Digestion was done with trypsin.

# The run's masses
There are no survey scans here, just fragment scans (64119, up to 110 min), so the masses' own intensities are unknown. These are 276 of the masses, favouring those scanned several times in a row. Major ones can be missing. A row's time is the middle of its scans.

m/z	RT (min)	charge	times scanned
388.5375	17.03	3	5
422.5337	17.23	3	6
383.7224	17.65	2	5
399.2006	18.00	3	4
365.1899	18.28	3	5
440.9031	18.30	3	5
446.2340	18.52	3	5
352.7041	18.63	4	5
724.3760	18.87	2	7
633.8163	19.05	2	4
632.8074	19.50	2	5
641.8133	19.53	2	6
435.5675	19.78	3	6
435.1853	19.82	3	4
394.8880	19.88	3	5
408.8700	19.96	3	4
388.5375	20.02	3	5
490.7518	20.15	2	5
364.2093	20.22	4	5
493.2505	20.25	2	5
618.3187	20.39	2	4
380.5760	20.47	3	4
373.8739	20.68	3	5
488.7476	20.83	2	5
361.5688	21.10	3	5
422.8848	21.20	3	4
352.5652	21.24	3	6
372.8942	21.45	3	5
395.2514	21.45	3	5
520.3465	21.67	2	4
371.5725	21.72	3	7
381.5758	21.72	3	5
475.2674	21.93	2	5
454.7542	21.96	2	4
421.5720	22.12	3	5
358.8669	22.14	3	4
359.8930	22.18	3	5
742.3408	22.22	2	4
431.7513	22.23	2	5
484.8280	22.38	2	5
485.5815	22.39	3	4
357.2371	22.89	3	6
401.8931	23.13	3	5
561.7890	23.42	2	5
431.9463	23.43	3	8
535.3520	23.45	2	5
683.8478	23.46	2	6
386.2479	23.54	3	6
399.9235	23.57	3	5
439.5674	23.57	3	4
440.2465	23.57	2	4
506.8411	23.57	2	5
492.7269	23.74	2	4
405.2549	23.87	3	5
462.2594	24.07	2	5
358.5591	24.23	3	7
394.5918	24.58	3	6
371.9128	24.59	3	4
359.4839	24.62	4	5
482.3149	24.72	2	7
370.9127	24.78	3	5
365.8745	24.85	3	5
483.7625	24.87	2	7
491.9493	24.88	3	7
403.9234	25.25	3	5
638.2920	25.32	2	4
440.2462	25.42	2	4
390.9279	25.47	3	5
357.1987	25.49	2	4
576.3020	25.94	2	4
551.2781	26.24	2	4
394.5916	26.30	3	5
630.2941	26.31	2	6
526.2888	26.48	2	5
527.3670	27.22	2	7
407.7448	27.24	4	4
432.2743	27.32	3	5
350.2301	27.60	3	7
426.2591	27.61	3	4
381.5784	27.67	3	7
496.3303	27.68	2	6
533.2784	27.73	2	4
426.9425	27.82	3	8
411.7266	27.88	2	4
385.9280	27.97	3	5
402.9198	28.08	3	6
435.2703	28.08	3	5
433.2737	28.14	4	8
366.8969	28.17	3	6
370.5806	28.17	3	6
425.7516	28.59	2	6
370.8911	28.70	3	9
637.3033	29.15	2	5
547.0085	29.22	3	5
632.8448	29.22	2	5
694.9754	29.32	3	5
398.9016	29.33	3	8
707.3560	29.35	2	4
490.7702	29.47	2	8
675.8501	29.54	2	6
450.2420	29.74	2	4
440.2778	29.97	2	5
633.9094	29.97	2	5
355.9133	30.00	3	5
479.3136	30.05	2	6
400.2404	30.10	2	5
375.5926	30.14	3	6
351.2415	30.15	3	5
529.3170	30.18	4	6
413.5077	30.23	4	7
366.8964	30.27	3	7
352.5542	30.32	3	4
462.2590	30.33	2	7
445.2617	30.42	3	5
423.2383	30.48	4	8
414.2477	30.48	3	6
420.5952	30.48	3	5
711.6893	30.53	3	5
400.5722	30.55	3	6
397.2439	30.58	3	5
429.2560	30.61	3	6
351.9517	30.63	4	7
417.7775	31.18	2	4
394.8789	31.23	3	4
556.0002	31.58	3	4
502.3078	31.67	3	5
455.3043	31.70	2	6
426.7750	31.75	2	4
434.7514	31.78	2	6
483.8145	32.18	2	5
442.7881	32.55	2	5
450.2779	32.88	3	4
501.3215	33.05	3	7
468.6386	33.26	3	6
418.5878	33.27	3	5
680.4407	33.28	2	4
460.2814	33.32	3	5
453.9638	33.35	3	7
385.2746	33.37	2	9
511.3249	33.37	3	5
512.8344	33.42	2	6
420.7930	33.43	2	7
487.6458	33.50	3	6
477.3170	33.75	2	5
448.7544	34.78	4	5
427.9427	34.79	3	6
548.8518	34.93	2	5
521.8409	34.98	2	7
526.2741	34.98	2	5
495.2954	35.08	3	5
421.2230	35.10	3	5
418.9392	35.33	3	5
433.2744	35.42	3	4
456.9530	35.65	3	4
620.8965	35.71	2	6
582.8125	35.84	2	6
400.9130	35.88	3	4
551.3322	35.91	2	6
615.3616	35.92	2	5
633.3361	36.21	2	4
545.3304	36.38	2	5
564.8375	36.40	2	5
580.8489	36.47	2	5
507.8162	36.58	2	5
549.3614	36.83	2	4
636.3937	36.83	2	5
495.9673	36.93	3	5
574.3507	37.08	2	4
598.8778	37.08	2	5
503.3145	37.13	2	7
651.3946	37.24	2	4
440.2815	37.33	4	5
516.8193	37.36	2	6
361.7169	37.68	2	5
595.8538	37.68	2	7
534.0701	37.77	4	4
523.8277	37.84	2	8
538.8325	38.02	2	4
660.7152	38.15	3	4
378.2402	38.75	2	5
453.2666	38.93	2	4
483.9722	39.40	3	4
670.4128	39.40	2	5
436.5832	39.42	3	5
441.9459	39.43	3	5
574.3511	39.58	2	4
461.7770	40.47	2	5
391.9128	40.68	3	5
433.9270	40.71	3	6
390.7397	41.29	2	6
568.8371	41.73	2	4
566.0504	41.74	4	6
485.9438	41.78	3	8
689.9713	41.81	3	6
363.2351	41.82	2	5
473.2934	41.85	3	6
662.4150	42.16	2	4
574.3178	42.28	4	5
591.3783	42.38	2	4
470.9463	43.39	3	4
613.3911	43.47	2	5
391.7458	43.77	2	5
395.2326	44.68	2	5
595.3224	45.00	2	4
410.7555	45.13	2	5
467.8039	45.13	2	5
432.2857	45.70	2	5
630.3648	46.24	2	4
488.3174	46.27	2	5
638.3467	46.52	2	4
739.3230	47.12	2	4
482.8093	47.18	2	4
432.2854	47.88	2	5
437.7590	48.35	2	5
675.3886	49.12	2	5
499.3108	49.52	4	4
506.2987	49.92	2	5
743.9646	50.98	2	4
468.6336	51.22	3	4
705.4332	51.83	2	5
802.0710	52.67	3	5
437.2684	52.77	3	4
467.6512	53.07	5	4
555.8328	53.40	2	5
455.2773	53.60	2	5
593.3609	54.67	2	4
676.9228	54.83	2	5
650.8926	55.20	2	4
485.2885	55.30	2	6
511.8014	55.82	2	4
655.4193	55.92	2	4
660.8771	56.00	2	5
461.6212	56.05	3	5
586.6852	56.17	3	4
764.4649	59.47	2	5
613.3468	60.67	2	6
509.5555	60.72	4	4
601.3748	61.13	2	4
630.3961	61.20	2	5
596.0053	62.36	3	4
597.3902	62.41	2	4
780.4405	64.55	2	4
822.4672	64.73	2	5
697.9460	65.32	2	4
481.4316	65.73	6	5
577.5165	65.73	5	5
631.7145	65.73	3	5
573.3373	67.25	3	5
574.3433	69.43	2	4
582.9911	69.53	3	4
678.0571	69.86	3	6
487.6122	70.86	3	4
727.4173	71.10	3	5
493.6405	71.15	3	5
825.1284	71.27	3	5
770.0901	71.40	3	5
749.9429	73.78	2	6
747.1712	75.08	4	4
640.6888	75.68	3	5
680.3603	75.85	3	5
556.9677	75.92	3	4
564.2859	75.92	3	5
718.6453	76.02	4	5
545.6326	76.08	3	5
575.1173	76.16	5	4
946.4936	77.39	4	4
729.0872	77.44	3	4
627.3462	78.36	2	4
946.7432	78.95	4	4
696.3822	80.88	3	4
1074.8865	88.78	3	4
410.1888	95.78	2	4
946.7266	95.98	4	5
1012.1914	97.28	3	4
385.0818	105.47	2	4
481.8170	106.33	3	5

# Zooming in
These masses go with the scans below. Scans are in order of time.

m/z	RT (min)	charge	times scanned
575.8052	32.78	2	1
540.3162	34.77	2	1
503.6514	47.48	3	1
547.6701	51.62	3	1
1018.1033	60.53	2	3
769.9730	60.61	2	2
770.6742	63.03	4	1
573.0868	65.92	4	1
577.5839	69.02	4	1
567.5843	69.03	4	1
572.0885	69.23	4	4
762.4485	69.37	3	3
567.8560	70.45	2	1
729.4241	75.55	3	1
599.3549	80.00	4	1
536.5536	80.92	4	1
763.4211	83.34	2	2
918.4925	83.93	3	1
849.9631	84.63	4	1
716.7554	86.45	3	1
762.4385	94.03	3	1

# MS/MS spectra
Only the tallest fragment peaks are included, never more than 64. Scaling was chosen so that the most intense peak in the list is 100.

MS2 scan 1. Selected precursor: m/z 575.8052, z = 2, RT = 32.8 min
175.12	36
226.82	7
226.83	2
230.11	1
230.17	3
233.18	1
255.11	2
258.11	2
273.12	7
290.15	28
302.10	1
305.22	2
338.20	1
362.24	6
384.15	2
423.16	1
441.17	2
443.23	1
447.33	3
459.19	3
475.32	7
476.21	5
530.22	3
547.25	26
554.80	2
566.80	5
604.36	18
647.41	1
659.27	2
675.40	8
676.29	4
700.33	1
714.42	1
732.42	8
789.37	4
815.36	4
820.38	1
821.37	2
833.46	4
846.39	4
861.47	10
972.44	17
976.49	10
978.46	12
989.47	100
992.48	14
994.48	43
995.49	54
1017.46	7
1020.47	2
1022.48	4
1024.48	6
Likeliest peptide: (tmtpro)-GIEAGEDR
Est. probability: 0.99
Matched peaks:
175.12,y1
258.11,int(EAG)
273.12,y2-NH3
290.15,y2
302.10,int(GED)
305.22,tag ion
362.24,b1
447.33,a2
459.19,y4-NH3
475.32,b2
476.21,y4
530.22,y5-NH3
547.25,y5
566.80,precursor-H2O^2
604.36,b3
647.41,a4
659.27,y6-NH3
675.40,b4
676.29,y6
714.42,b5-H2O
732.42,b5
789.37,y7
833.46,a6
861.47,b6
976.49,b7

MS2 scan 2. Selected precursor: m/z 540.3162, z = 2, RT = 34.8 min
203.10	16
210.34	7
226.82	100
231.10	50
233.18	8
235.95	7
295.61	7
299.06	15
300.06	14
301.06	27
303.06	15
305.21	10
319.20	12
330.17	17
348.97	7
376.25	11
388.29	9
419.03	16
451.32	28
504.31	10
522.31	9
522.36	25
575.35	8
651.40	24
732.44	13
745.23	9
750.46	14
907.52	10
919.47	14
Likeliest peptide: (ac)-SLSVEAK(tmtpro)
Est. probability: 0.99
Matched peaks:
305.21,tag ion
330.17,b3
451.32,y1
522.36,y2
651.40,y3
750.46,y4

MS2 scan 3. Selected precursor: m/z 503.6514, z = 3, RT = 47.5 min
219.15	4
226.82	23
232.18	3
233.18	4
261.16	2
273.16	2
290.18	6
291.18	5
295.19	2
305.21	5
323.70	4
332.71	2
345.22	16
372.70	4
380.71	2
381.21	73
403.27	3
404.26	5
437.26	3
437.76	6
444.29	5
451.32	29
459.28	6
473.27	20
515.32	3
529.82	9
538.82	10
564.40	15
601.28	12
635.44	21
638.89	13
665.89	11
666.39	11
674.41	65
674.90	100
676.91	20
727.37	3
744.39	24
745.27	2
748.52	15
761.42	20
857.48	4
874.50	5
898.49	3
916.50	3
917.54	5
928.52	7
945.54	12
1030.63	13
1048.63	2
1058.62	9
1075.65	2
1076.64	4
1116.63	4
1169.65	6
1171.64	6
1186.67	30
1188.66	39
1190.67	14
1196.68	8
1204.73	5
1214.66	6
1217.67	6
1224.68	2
Likeliest peptide: (tmtpro)-RANDIALK(tmtpro)
Est. probability: 0.99
Matched peaks:
305.21,tag ion
323.70,b3^2
372.70,b4-NH3^2
381.21,b4^2
437.76,b5^2
451.32,y1
473.27,b6^2
515.32,b2-NH3
529.82,b7^2
564.40,y2
635.44,y3
744.39,b4-NH3
748.52,y4
761.42,b4
857.48,b5-NH3
874.50,b5
917.54,a6
928.52,b6-NH3
945.54,b6
1030.63,a7
1048.63,y7
1058.62,b7

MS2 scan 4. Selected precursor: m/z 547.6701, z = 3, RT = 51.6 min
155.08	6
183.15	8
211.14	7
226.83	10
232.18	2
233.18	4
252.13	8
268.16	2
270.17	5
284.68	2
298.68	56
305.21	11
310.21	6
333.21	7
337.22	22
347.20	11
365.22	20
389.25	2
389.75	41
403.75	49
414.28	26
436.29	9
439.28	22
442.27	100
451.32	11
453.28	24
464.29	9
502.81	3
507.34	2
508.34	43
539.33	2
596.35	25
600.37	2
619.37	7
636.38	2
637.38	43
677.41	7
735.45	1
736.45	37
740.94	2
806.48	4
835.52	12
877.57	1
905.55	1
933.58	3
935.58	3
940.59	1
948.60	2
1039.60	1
Likeliest peptide: (tmtpro)-HPGPLVVEGK(tmtpro)
Est. probability: 0.99
Matched peaks:
155.08,int(PG)
183.15,int(PL-CO)
211.14,int(PL)
252.13,int(PGP)
268.16,int(GPL)
270.17,b2^2
298.68,b3^2
305.21,tag ion
310.21,int(PLV)
347.20,b4^2
365.22,int(PGPL)
403.75,b5^2
414.28,a1
442.27,b1
451.32,y1
453.28,b6^2
464.29,int(PGPLV)
502.81,b7^2
508.34,y2
539.33,b2
596.35,b3
600.37,y9^2
619.37,y3-H2O
637.38,y3
736.45,y4
806.48,b5
835.52,y5
905.55,b6
948.60,y6

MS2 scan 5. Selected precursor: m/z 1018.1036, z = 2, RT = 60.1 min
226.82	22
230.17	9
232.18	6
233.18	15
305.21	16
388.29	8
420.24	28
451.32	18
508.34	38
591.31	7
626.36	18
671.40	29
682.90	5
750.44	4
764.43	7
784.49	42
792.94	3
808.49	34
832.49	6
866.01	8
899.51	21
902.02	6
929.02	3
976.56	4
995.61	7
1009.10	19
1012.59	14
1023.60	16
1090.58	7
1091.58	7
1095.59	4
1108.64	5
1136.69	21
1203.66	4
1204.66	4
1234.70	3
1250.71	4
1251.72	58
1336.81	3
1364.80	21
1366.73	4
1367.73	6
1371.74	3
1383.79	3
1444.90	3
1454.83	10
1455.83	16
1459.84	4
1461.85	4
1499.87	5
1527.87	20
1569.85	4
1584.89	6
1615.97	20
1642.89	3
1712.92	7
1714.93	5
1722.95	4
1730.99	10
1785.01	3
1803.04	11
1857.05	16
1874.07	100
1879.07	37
Likeliest peptide: (tmtpro)-DGNK(tmtpro)LDLYGK(tmtpro)
Est. probability: 0.99
Matched peaks:
305.21,tag ion
420.24,b1
451.32,y1
508.34,y2
591.31,b3
626.36,b6^2
671.40,y3
682.90,b7^2
764.43,b8^2
784.49,y4
792.94,b9^2
808.49,y9^2
899.51,y5
995.61,a4
1009.10,precursor-H2O^2
1012.59,y6
1023.60,b4
1136.69,b5
1234.70,b6-NH3
1251.72,b6
1336.81,a7
1364.80,b7
1444.90,y7
1499.87,a8
1527.87,b8
1584.89,b9
1615.97,y9

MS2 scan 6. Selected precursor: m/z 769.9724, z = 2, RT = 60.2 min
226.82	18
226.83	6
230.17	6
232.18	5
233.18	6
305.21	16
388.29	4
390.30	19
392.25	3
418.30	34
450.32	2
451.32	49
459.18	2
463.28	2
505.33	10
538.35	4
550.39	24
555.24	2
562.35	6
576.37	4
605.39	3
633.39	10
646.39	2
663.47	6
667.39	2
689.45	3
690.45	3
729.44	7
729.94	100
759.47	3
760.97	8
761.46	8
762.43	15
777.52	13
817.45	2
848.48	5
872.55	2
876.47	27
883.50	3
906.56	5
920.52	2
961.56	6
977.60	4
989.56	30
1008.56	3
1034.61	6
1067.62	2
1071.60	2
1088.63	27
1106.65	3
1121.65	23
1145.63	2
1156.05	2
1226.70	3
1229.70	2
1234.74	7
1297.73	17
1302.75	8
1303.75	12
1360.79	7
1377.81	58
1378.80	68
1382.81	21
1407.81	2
Likeliest peptide: (tmtpro)-ISGAENIVK(tmtpro)
Est. probability: 0.99
Matched peaks:
305.21,tag ion
390.30,a1
418.30,b1
451.32,y1
505.33,b2
550.39,y2
562.35,b3
605.39,a4
633.39,b4
663.47,y3
760.97,precursor-H2O^2
761.46,precursor-NH3^2
762.43,b5
777.52,y4
848.48,a6
876.47,b6
906.56,y5
961.56,a7
977.60,y6
989.56,b7
1034.61,y7
1071.60,b8-NH3
1088.63,b8
1121.65,y8

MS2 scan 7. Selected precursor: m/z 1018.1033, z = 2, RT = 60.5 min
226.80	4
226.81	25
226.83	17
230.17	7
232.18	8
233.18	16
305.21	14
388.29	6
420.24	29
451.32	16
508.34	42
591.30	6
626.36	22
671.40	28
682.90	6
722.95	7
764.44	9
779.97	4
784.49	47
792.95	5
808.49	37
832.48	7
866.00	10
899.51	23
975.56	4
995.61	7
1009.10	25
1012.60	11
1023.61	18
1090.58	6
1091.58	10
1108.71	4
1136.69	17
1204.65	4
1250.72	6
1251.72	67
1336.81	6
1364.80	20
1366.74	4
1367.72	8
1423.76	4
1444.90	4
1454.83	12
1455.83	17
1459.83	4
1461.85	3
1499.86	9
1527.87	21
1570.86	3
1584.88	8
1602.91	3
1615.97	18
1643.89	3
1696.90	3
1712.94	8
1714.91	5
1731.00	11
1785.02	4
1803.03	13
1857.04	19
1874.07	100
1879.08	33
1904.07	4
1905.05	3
Same precursor as scan 5 and at about the same time. Recurring here: that scan's y2, y3, y4, y5, y6, y7, y9 and y9^2.
Likeliest peptide: (tmtpro)-DGNK(tmtpro)LDLYGK(tmtpro)
Est. probability: 0.99
Matched peaks:
305.21,tag ion
420.24,b1
451.32,y1
508.34,y2
591.30,b3
626.36,b6^2
671.40,y3
682.90,b7^2
722.95,y7^2
764.44,b8^2
779.97,y8^2
784.49,y4
792.95,b9^2
808.49,y9^2
899.51,y5
995.61,a4
1009.10,precursor-H2O^2
1012.60,y6
1023.61,b4
1136.69,b5
1251.72,b6
1336.81,a7
1364.80,b7
1444.90,y7
1499.86,a8
1527.87,b8
1584.88,b9
1615.97,y9

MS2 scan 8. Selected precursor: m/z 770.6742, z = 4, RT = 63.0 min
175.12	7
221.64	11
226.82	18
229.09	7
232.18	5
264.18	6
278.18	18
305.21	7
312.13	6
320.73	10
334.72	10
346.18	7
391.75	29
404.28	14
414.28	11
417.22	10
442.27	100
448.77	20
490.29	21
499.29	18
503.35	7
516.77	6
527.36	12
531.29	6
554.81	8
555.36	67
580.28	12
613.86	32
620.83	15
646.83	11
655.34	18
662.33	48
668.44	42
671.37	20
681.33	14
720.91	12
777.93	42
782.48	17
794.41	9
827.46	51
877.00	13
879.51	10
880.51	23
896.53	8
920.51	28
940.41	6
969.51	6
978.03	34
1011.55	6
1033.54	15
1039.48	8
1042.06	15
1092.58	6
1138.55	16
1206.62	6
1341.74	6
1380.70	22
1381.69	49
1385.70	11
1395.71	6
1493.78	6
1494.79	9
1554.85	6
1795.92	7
Likeliest peptide: (tmtpro)-HIINNTQDSVVNVDK(tmtpro)LTYAGNR
Est. probability: 0.99
Matched peaks:
175.12,y1
221.64,b1^2
229.09,int(NN)
278.18,b2^2
305.21,tag ion
334.72,b3^2
346.18,y3
391.75,b4^2
414.28,a1
417.22,y4
442.27,b1
448.77,b5^2
490.29,b6-H2O^2
499.29,b6^2
527.36,a2
554.81,b7-NH3^2
555.36,b2
580.28,y5
613.86,y8^2
620.83,b8^2
655.34,b9-H2O^2
668.44,b3
671.37,y9^2
681.33,y6
720.91,y10^2
777.93,y11^2
782.48,b4
794.41,y7
827.46,y12^2
877.00,y13^2
879.51,b5-NH3
896.53,b5
920.51,y14^2
969.51,y15-NH3^2
978.03,y15^2
1033.54,y16-NH3^2
1042.06,y16^2
1092.58,y17^2
1206.62,y19^2
1341.74,y9
1554.85,y11
Likely co-fragmented peptide: (tmtpro)-VVVYDMPGTTR (2+, m/z 771.42): b2 503.35, y5 531.29, y6 662.33, b5 880.51, y8 940.41, b6 1011.55, y9 1039.48, y10 1138.55

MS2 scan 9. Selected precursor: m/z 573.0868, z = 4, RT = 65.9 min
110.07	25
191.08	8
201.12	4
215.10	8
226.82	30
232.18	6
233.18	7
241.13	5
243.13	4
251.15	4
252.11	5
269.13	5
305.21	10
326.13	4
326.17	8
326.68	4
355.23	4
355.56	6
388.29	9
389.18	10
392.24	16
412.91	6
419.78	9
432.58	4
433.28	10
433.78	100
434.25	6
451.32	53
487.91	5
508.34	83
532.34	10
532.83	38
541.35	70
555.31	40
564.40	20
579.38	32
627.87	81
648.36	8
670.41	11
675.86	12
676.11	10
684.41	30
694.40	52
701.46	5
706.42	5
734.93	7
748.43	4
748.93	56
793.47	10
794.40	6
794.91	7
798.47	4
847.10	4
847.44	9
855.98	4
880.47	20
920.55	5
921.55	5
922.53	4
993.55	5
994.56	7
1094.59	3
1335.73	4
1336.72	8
Likeliest peptide: (tmtpro)-EK(tmtpro)PTW(kyn)LEVDAGK(tmtpro)
Est. probability: 0.90
Matched peaks:
215.10,int(VD)
243.13,int(LE)
305.21,tag ion
389.18,int(PTW(kyn))
433.78,b2^2
434.25,b1
451.32,y1
508.34,y2
532.83,b4^2
579.38,y3
627.87,b5^2
684.41,b6^2
694.40,y4
748.93,b7^2
793.47,y5
798.47,b8^2
855.98,b9^2

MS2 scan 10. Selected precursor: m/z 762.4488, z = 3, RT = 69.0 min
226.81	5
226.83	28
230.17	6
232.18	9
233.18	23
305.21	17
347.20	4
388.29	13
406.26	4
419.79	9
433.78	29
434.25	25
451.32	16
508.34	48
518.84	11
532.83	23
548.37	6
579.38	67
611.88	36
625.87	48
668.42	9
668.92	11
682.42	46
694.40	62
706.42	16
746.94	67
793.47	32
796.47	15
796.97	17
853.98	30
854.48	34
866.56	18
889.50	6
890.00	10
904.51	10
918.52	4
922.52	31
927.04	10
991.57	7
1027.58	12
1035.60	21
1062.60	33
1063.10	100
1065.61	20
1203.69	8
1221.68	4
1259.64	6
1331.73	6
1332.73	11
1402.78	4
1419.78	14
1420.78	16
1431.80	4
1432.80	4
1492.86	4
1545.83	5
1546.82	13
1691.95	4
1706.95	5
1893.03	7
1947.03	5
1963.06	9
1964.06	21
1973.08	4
Against scan 9, this peptide measures about 3.99 Da lighter. Shared peaks include that scan's b1, b2^2, b4^2, y1, y2, y3, y4 and y5. Moved by the same mass, divided by the ion's charge: that scan's b5^2 to 625.87, b6^2 to 682.42, b7^2 to 746.94, b8^2 to 796.47, b9^2 to 853.98.
Likeliest peptide: (tmtpro)-EK(tmtpro)PTWLEVDAGK(tmtpro)
Est. probability: 0.99
Matched peaks:
305.21,tag ion
406.26,a1
433.78,b2^2
434.25,b1
451.32,y1
508.34,y2
532.83,b4^2
579.38,y3
625.87,b5^2
682.42,b6^2
694.40,y4
746.94,b7^2
793.47,y5
796.47,b8^2
796.97,b8^2+i
853.98,b9^2
854.48,b9^2+i
866.56,b2
889.50,b10^2
890.00,b10^2+i
904.51,y6-H2O
922.52,y6
1035.60,y7
1221.68,y8
1419.78,y10
1420.78,y10+i
1492.86,b7
1706.95,b9

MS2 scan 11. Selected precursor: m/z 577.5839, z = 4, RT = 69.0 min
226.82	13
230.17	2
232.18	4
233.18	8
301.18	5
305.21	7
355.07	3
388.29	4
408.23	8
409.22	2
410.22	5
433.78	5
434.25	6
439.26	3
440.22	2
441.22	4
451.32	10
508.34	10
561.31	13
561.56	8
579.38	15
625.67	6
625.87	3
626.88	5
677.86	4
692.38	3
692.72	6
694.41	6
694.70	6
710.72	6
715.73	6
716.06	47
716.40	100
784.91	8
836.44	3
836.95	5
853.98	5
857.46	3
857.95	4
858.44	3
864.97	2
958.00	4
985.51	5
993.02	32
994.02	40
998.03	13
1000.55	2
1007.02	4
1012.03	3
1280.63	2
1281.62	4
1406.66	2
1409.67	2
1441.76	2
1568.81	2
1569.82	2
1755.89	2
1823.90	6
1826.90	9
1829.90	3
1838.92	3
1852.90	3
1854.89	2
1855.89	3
Compared with scan 10, this peptide measures about 21.98 Da heavier. Recurring here: scan 10's b1, b2^2, b5^2, y1, y2 and y3. Moved by the same mass, divided by the ion's charge: that scan's b9^2 to 864.97, y10 to 1441.76.
Likeliest peptide: (tmtpro)-EK(tmtpro)PTWLEVDAGK(tmtpro) + a sodium ion in place of a proton (+21.982 Da) (site open)
Est. probability: 0.90
Matched peaks:
305.21,tag ion
408.23,y5^2
433.78,b2^2
434.25,b1
451.32,y1
508.34,y2
579.38,y3
625.87,b5^2
864.97,b9^2
1441.76,y10

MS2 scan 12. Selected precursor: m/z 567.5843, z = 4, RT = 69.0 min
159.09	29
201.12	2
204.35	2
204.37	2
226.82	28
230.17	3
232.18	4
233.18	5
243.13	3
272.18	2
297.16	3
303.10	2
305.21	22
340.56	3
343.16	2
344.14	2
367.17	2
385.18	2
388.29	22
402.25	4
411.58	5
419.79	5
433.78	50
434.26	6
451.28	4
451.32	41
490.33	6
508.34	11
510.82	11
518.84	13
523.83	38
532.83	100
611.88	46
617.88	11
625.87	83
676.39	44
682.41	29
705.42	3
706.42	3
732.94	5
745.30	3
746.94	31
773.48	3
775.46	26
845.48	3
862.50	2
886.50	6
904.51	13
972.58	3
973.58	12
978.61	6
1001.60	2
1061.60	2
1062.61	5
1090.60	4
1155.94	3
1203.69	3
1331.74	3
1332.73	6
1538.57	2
Compared with scan 10, this peptide measures about 18.02 Da lighter. Recurring here: that scan's b1, b2^2, b4^2, b5^2, b6^2, b7^2, y1 and y2. Shifted by that mass: scan 10's y4 to 676.39, y5 to 775.46, y6 to 904.51.
Likeliest peptide: (tmtpro)-EK(tmtpro)PTWLEVD(-h2o)AGK(tmtpro)
Est. probability: 0.85
Matched peaks:
159.09,imm W
243.13,int(LE)
305.21,tag ion
367.17,int(PTW-H2O)
385.18,int(PTW)
433.78,b2^2
434.26,b1
451.32,y1
490.33,y2-H2O
508.34,y2
523.83,b4-H2O^2
532.83,b4^2
625.87,b5^2
676.39,y4
682.41,b6^2
746.94,b7^2
775.46,y5
886.50,y6-H2O
904.51,y6

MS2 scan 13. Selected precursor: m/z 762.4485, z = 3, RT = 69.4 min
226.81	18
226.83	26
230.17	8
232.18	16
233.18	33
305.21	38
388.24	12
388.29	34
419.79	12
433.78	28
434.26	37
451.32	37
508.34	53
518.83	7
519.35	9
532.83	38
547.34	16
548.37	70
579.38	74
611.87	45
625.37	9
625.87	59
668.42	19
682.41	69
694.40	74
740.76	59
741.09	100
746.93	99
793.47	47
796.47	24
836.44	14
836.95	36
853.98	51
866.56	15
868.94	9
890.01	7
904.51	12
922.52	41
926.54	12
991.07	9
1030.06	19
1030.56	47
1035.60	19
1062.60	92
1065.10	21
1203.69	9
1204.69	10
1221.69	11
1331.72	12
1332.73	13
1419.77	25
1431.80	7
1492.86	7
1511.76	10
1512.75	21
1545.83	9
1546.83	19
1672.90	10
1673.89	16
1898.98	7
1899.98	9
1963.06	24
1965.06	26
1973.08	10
The same precursor as scan 10 and at about the same time. Recurring here: that scan's y2, y3, y4, y5, y6, y7, y8 and y10.
Likeliest peptide: (tmtpro)-EK(tmtpro)PTWLEVDAGK(tmtpro)
Est. probability: 0.99
Matched peaks:
305.21,tag ion
388.24,y5-H2O^2
433.78,b2^2
434.26,b1
451.32,y1
508.34,y2
532.83,b4^2
579.38,y3
625.87,b5^2
682.41,b6^2
694.40,y4
746.93,b7^2
793.47,y5
796.47,b8^2
853.98,b9^2
866.56,b2
922.52,y6
926.54,y11^2
1035.60,y7
1221.69,y8
1419.77,y10
1492.86,b7

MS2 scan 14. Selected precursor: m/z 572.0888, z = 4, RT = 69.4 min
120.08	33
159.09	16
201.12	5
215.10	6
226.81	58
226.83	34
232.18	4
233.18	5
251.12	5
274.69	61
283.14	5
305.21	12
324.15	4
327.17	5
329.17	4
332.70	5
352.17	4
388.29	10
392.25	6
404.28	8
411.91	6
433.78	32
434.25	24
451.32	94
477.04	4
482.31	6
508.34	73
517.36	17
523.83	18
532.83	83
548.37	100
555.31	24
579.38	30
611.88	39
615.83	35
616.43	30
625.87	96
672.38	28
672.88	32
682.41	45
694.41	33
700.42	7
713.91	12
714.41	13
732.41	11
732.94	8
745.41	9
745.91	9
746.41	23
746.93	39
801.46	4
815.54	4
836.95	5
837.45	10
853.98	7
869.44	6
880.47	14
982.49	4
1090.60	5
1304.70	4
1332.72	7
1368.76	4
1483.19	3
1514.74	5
Same neutral mass as scan 10, at another charge and at about the same time. The peaks in common include scan 10's b5^2, b6^2, b7^2, b9^2, y1, y2, y3 and y4.
Likeliest peptide: (tmtpro)-EK(tmtpro)PTWLEVDAGK(tmtpro)
Est. probability: 0.99
Matched peaks:
159.09,imm W
215.10,int(VD)
305.21,tag ion
433.78,b2^2
434.25,b1
451.32,y1
482.31,b3^2
508.34,y2
523.83,b4-H2O^2
532.83,b4^2
579.38,y3
625.87,b5^2
682.41,b6^2
694.41,y4
746.93,b7^2
853.98,b9^2
1304.70,y9-H2O

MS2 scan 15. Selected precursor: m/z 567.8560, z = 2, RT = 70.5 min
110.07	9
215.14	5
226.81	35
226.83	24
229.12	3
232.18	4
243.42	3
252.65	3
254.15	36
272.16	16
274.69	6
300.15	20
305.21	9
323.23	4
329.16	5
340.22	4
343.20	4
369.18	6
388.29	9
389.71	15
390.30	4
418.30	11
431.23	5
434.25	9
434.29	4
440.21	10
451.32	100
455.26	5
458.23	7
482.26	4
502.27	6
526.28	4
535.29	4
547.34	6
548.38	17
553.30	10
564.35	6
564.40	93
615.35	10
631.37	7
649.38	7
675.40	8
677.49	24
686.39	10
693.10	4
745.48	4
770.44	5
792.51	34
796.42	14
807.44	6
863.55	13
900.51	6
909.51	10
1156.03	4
Likeliest peptide: GTLADILK(tmtpro)
Est. probability: 0.99
Matched peaks:
215.14,int(TL)
229.12,int(DI)
254.15,b3-H2O
272.16,b3
300.15,int(LAD)
305.21,tag ion
343.20,b4
434.29,y1-NH3
440.21,b5-H2O
451.32,y1
458.23,b5
553.30,b6-H2O
564.40,y2
677.49,y3
792.51,y4
863.55,y5

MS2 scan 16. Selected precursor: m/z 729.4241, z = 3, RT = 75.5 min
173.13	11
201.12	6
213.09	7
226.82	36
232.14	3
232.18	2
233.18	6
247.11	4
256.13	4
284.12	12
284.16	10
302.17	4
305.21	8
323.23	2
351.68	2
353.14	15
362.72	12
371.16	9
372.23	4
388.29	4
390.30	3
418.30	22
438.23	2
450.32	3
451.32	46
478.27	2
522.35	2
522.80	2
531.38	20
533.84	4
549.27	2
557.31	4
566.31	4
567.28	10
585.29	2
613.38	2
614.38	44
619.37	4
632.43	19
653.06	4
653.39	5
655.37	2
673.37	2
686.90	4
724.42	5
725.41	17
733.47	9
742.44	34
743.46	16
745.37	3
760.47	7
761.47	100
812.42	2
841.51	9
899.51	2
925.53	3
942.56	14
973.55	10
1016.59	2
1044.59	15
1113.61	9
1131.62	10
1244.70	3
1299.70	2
Likeliest peptide: (tmtpro)-ILTEPN(deam)ASITVQYK(tmtpro)
Est. probability: 0.95
Matched peaks:
173.13,int(SI-CO)
201.12,int(SI)
213.09,int(PN(deam))
284.12,int(PN(deam)A)
284.16,int(SIT-H2O)
302.17,int(SIT)
305.21,tag ion
371.16,int(PN(deam)AS)
390.30,a1
418.30,b1
451.32,y1
531.38,b2
585.29,int(PN(deam)ASIT)
614.38,y2
632.43,b3
725.41,y3-NH3
733.47,a4
742.44,y3
743.46,b4-H2O
761.47,b4
841.51,y4
925.53,y5-NH3
942.56,y5
973.55,b6
1016.59,a7
1044.59,b7
1113.61,b8-H2O
1131.62,b8
1244.70,b9

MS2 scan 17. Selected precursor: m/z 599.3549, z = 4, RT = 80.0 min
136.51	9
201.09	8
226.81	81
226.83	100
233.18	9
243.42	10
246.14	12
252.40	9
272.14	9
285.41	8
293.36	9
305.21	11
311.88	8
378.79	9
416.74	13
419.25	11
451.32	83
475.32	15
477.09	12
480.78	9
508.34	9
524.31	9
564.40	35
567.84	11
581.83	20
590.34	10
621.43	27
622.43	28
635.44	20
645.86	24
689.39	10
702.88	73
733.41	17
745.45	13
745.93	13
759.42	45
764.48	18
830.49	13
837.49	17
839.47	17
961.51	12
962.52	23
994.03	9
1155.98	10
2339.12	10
Likeliest peptide: (tmtpro)-GLPQHPIDQNLIEALK(tmtpro)
Est. probability: 0.99
Matched peaks:
201.09,int(EA)
305.21,tag ion
419.25,b5^2
451.32,y1
475.32,b2
524.31,b7^2
564.40,y2
581.83,b8^2
635.44,y3
645.86,b9^2
702.88,b10^2
759.42,b11^2
764.48,y4
837.49,b5
839.47,y12-NH3^2

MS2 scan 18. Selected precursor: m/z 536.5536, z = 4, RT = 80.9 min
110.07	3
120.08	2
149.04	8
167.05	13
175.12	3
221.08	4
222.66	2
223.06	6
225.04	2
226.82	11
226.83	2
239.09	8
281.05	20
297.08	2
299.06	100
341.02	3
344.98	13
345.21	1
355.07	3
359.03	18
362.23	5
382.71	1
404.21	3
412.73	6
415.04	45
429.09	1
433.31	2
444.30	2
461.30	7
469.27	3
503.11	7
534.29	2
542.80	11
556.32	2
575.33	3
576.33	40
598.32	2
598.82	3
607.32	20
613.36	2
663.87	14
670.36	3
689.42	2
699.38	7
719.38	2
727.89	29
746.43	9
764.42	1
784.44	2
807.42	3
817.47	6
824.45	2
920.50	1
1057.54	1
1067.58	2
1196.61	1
Likeliest peptide: (tmtpro)-GVDIGAIEFIHNELRR
Est. probability: 0.99
Matched peaks:
110.07,imm H
120.08,imm F
175.12,y1
222.66,y3^2
362.23,b1
404.21,y6-NH3^2
412.73,y6^2
433.31,a2
444.30,y3
461.30,b2
469.27,y7^2
534.29,y8-NH3^2
542.80,y8^2
556.32,y4-NH3
576.33,b3
598.32,y9-H2O^2
598.82,y9-NH3^2
607.32,y9^2
663.87,y10^2
670.36,y5-NH3
689.42,b4
699.38,y11^2
719.38,y12-NH3^2
727.89,y12^2
746.43,b5
784.44,y13^2
807.42,y6-NH3
817.47,b6
824.45,y6
920.50,y7-NH3
1067.58,y8-NH3
1196.61,y9-NH3

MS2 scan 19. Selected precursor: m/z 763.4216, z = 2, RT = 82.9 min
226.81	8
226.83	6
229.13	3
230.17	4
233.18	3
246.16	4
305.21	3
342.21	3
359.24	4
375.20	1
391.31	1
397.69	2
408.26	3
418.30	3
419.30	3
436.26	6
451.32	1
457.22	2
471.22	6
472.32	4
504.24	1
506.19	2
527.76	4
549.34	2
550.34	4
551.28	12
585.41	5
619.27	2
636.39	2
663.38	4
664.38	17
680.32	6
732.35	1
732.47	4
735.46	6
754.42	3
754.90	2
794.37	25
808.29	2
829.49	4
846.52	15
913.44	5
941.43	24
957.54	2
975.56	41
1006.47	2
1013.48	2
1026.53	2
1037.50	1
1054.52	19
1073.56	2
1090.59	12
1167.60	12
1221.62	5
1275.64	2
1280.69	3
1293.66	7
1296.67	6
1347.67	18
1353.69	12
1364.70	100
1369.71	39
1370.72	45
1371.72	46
Likeliest peptide: (tmtpro)-MDENFLLIAR
Est. probability: 0.99
Matched peaks:
229.13,y2-NH3
246.16,y2
305.21,tag ion
342.21,y3-NH3
359.24,y3
375.20,int(NFL)
408.26,a1
436.26,b1
472.32,y4
504.24,int(ENFL)
506.19,int(DENF)
551.28,b2
585.41,y5
680.32,b3
732.47,y6
754.42,precursor-H2O^2
754.90,precursor-NH3^2
794.37,b4
829.49,y7-NH3
846.52,y7
913.44,a5
941.43,b5
957.54,y8-H2O
975.56,y8
1026.53,a6
1037.50,b6-NH3
1054.52,b6
1073.56,y9-NH3
1090.59,y9
1167.60,b7
1280.69,b8

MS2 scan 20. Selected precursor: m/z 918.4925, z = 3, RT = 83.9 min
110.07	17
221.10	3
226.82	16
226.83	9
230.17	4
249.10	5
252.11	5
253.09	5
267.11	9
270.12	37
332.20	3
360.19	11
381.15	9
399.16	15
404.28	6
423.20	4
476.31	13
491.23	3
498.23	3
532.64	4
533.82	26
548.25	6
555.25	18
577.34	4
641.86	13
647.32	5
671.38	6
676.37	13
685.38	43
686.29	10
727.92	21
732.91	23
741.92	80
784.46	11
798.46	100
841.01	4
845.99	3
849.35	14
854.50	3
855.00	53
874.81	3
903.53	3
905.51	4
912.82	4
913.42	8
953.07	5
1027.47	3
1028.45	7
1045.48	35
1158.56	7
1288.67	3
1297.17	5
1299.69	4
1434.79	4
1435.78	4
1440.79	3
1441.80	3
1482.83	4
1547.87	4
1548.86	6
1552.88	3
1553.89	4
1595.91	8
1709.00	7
Likeliest peptide: (tmtpro)-VK(tmtpro)DDSESLLLPVYMGVEHN
Est. probability: 0.99
Matched peaks:
110.07,imm H
249.10,int(EH-H2O)
252.11,y2-H2O
253.09,y2-NH3
267.11,int(EH)
270.12,y2
360.19,int(PVY)
381.15,y3-H2O
399.16,y3
404.28,b1
423.20,int(GVEH)
476.31,b3^2
491.23,int(PVYM)
498.23,y4
533.82,b4^2
548.25,int(PVYMG)
555.25,y5
577.34,b5^2
641.86,b6^2
647.32,int(PVYMGV)
676.37,b7-H2O^2
685.38,b7^2
686.29,y6
732.91,b8-H2O^2
741.92,b8^2
798.46,b9^2
845.99,b10-H2O^2
849.35,y7
855.00,b10^2
903.53,b11^2
912.82,precursor-NH3^3
953.07,b12^2
1027.47,y9-H2O
1028.45,y9-NH3
1045.48,y9
1158.56,y10
1482.83,b8
1595.91,b9
1709.00,b10

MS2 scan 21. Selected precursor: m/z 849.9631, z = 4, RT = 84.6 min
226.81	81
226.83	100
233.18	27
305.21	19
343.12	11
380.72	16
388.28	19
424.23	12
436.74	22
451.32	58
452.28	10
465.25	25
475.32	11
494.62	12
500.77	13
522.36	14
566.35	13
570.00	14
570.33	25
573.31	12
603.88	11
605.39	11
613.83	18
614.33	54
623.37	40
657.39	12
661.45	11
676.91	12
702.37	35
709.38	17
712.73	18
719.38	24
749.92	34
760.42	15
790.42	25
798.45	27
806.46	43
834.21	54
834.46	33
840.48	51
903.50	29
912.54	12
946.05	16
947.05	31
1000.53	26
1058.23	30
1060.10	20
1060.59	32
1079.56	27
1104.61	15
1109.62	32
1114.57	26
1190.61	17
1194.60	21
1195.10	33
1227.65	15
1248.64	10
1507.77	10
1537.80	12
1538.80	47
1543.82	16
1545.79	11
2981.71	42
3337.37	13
Likeliest peptide: (tmtpro)-GIEDALTADGK(tmtpro)PLLDVWM(ox)SHGDK(tmtpro)
Est. probability: 0.99
Matched peaks:
305.21,tag ion
380.72,y4^2
424.23,y5^2
451.32,y1
475.32,b2
566.35,y2
573.31,y12^3
623.37,y3
719.38,b4
760.42,y4
790.42,b5
840.48,b11^2
903.50,b6
1190.61,b9
1507.77,y10

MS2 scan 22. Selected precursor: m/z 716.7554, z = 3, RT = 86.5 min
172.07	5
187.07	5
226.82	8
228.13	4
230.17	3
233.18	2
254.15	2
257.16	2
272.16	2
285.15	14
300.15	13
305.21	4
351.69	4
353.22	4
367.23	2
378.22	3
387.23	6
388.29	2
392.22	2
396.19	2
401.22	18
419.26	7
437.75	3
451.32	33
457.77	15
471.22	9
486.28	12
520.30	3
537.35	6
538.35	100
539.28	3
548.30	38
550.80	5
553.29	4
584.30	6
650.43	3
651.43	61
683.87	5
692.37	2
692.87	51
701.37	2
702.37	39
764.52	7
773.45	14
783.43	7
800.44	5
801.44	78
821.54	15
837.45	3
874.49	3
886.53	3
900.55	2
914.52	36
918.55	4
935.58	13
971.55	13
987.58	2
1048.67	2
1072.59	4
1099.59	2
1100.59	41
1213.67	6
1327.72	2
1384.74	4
Likeliest peptide: (tmtpro)-NEPGVLGEINGLISK(tmtpro)
Est. probability: 0.99
Matched peaks:
172.07,int(NG)
187.07,int(GE)
228.13,int(IN)
254.15,int(PGV)
285.15,int(ING)
300.15,int(LGE)
305.21,tag ion
367.23,int(PGVL)
419.26,b1
451.32,y1
520.30,a2
538.35,y2
548.30,b2
553.29,int(PGVLGE)
651.43,y3
702.37,b4
764.52,y4
773.45,a5
783.43,b5-H2O
801.44,b5
821.54,y5
886.53,a6
914.52,b6
918.55,y6-NH3
935.58,y6
971.55,b7
1048.67,y7
1072.59,a8
1100.59,b8
1213.67,b9
1327.72,b10
1384.74,b11

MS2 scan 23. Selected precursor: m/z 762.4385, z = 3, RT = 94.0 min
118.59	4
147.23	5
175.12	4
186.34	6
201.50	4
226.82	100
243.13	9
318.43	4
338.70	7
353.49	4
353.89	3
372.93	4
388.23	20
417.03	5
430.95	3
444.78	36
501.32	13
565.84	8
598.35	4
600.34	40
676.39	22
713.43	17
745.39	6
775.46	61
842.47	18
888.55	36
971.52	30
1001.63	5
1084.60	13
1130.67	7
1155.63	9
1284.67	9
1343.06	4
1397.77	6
Likeliest peptide: (tmtpro)-TVNGVILEALEEIPVAGTR
Est. probability: 0.99
Matched peaks:
175.12,y1
243.13,int(LE)
600.34,y6
676.39,b4
713.43,y7
775.46,b5
842.47,y8
888.55,b6
971.52,y9
1001.63,b7
1084.60,y10
1130.67,b8
1155.63,y11
1284.67,y12
1397.77,y13

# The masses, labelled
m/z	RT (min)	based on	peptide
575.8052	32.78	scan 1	(tmtpro)-GIEAGEDR
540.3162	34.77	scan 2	(ac)-SLSVEAK(tmtpro)
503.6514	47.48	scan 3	(tmtpro)-RANDIALK(tmtpro)
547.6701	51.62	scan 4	(tmtpro)-HPGPLVVEGK(tmtpro)
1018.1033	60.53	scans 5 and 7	(tmtpro)-DGNK(tmtpro)LDLYGK(tmtpro)
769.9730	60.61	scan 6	(tmtpro)-ISGAENIVK(tmtpro)
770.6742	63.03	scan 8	(tmtpro)-HIINNTQDSVVNVDK(tmtpro)LTYAGNR
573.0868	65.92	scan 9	(tmtpro)-EK(tmtpro)PTW(kyn)LEVDAGK(tmtpro)
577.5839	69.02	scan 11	(tmtpro)-EK(tmtpro)PTWLEVDAGK(tmtpro), carrying a sodium ion in place of a proton (+21.982 Da) at an undetermined site
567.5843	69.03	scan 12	(tmtpro)-EK(tmtpro)PTWLEVD(-h2o)AGK(tmtpro)
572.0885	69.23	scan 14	(tmtpro)-EK(tmtpro)PTWLEVDAGK(tmtpro)
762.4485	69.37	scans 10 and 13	(tmtpro)-EK(tmtpro)PTWLEVDAGK(tmtpro)
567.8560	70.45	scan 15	GTLADILK(tmtpro)
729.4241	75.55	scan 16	(tmtpro)-ILTEPN(deam)ASITVQYK(tmtpro)
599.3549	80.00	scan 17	(tmtpro)-GLPQHPIDQNLIEALK(tmtpro)
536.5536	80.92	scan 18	(tmtpro)-GVDIGAIEFIHNELRR
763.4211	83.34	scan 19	(tmtpro)-MDENFLLIAR
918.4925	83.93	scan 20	(tmtpro)-VK(tmtpro)DDSESLLLPVYMGVEHN
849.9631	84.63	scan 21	(tmtpro)-GIEDALTADGK(tmtpro)PLLDVWM(ox)SHGDK(tmtpro)
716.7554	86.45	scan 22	(tmtpro)-NEPGVLGEINGLISK(tmtpro)
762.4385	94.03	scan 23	(tmtpro)-TVNGVILEALEEIPVAGTR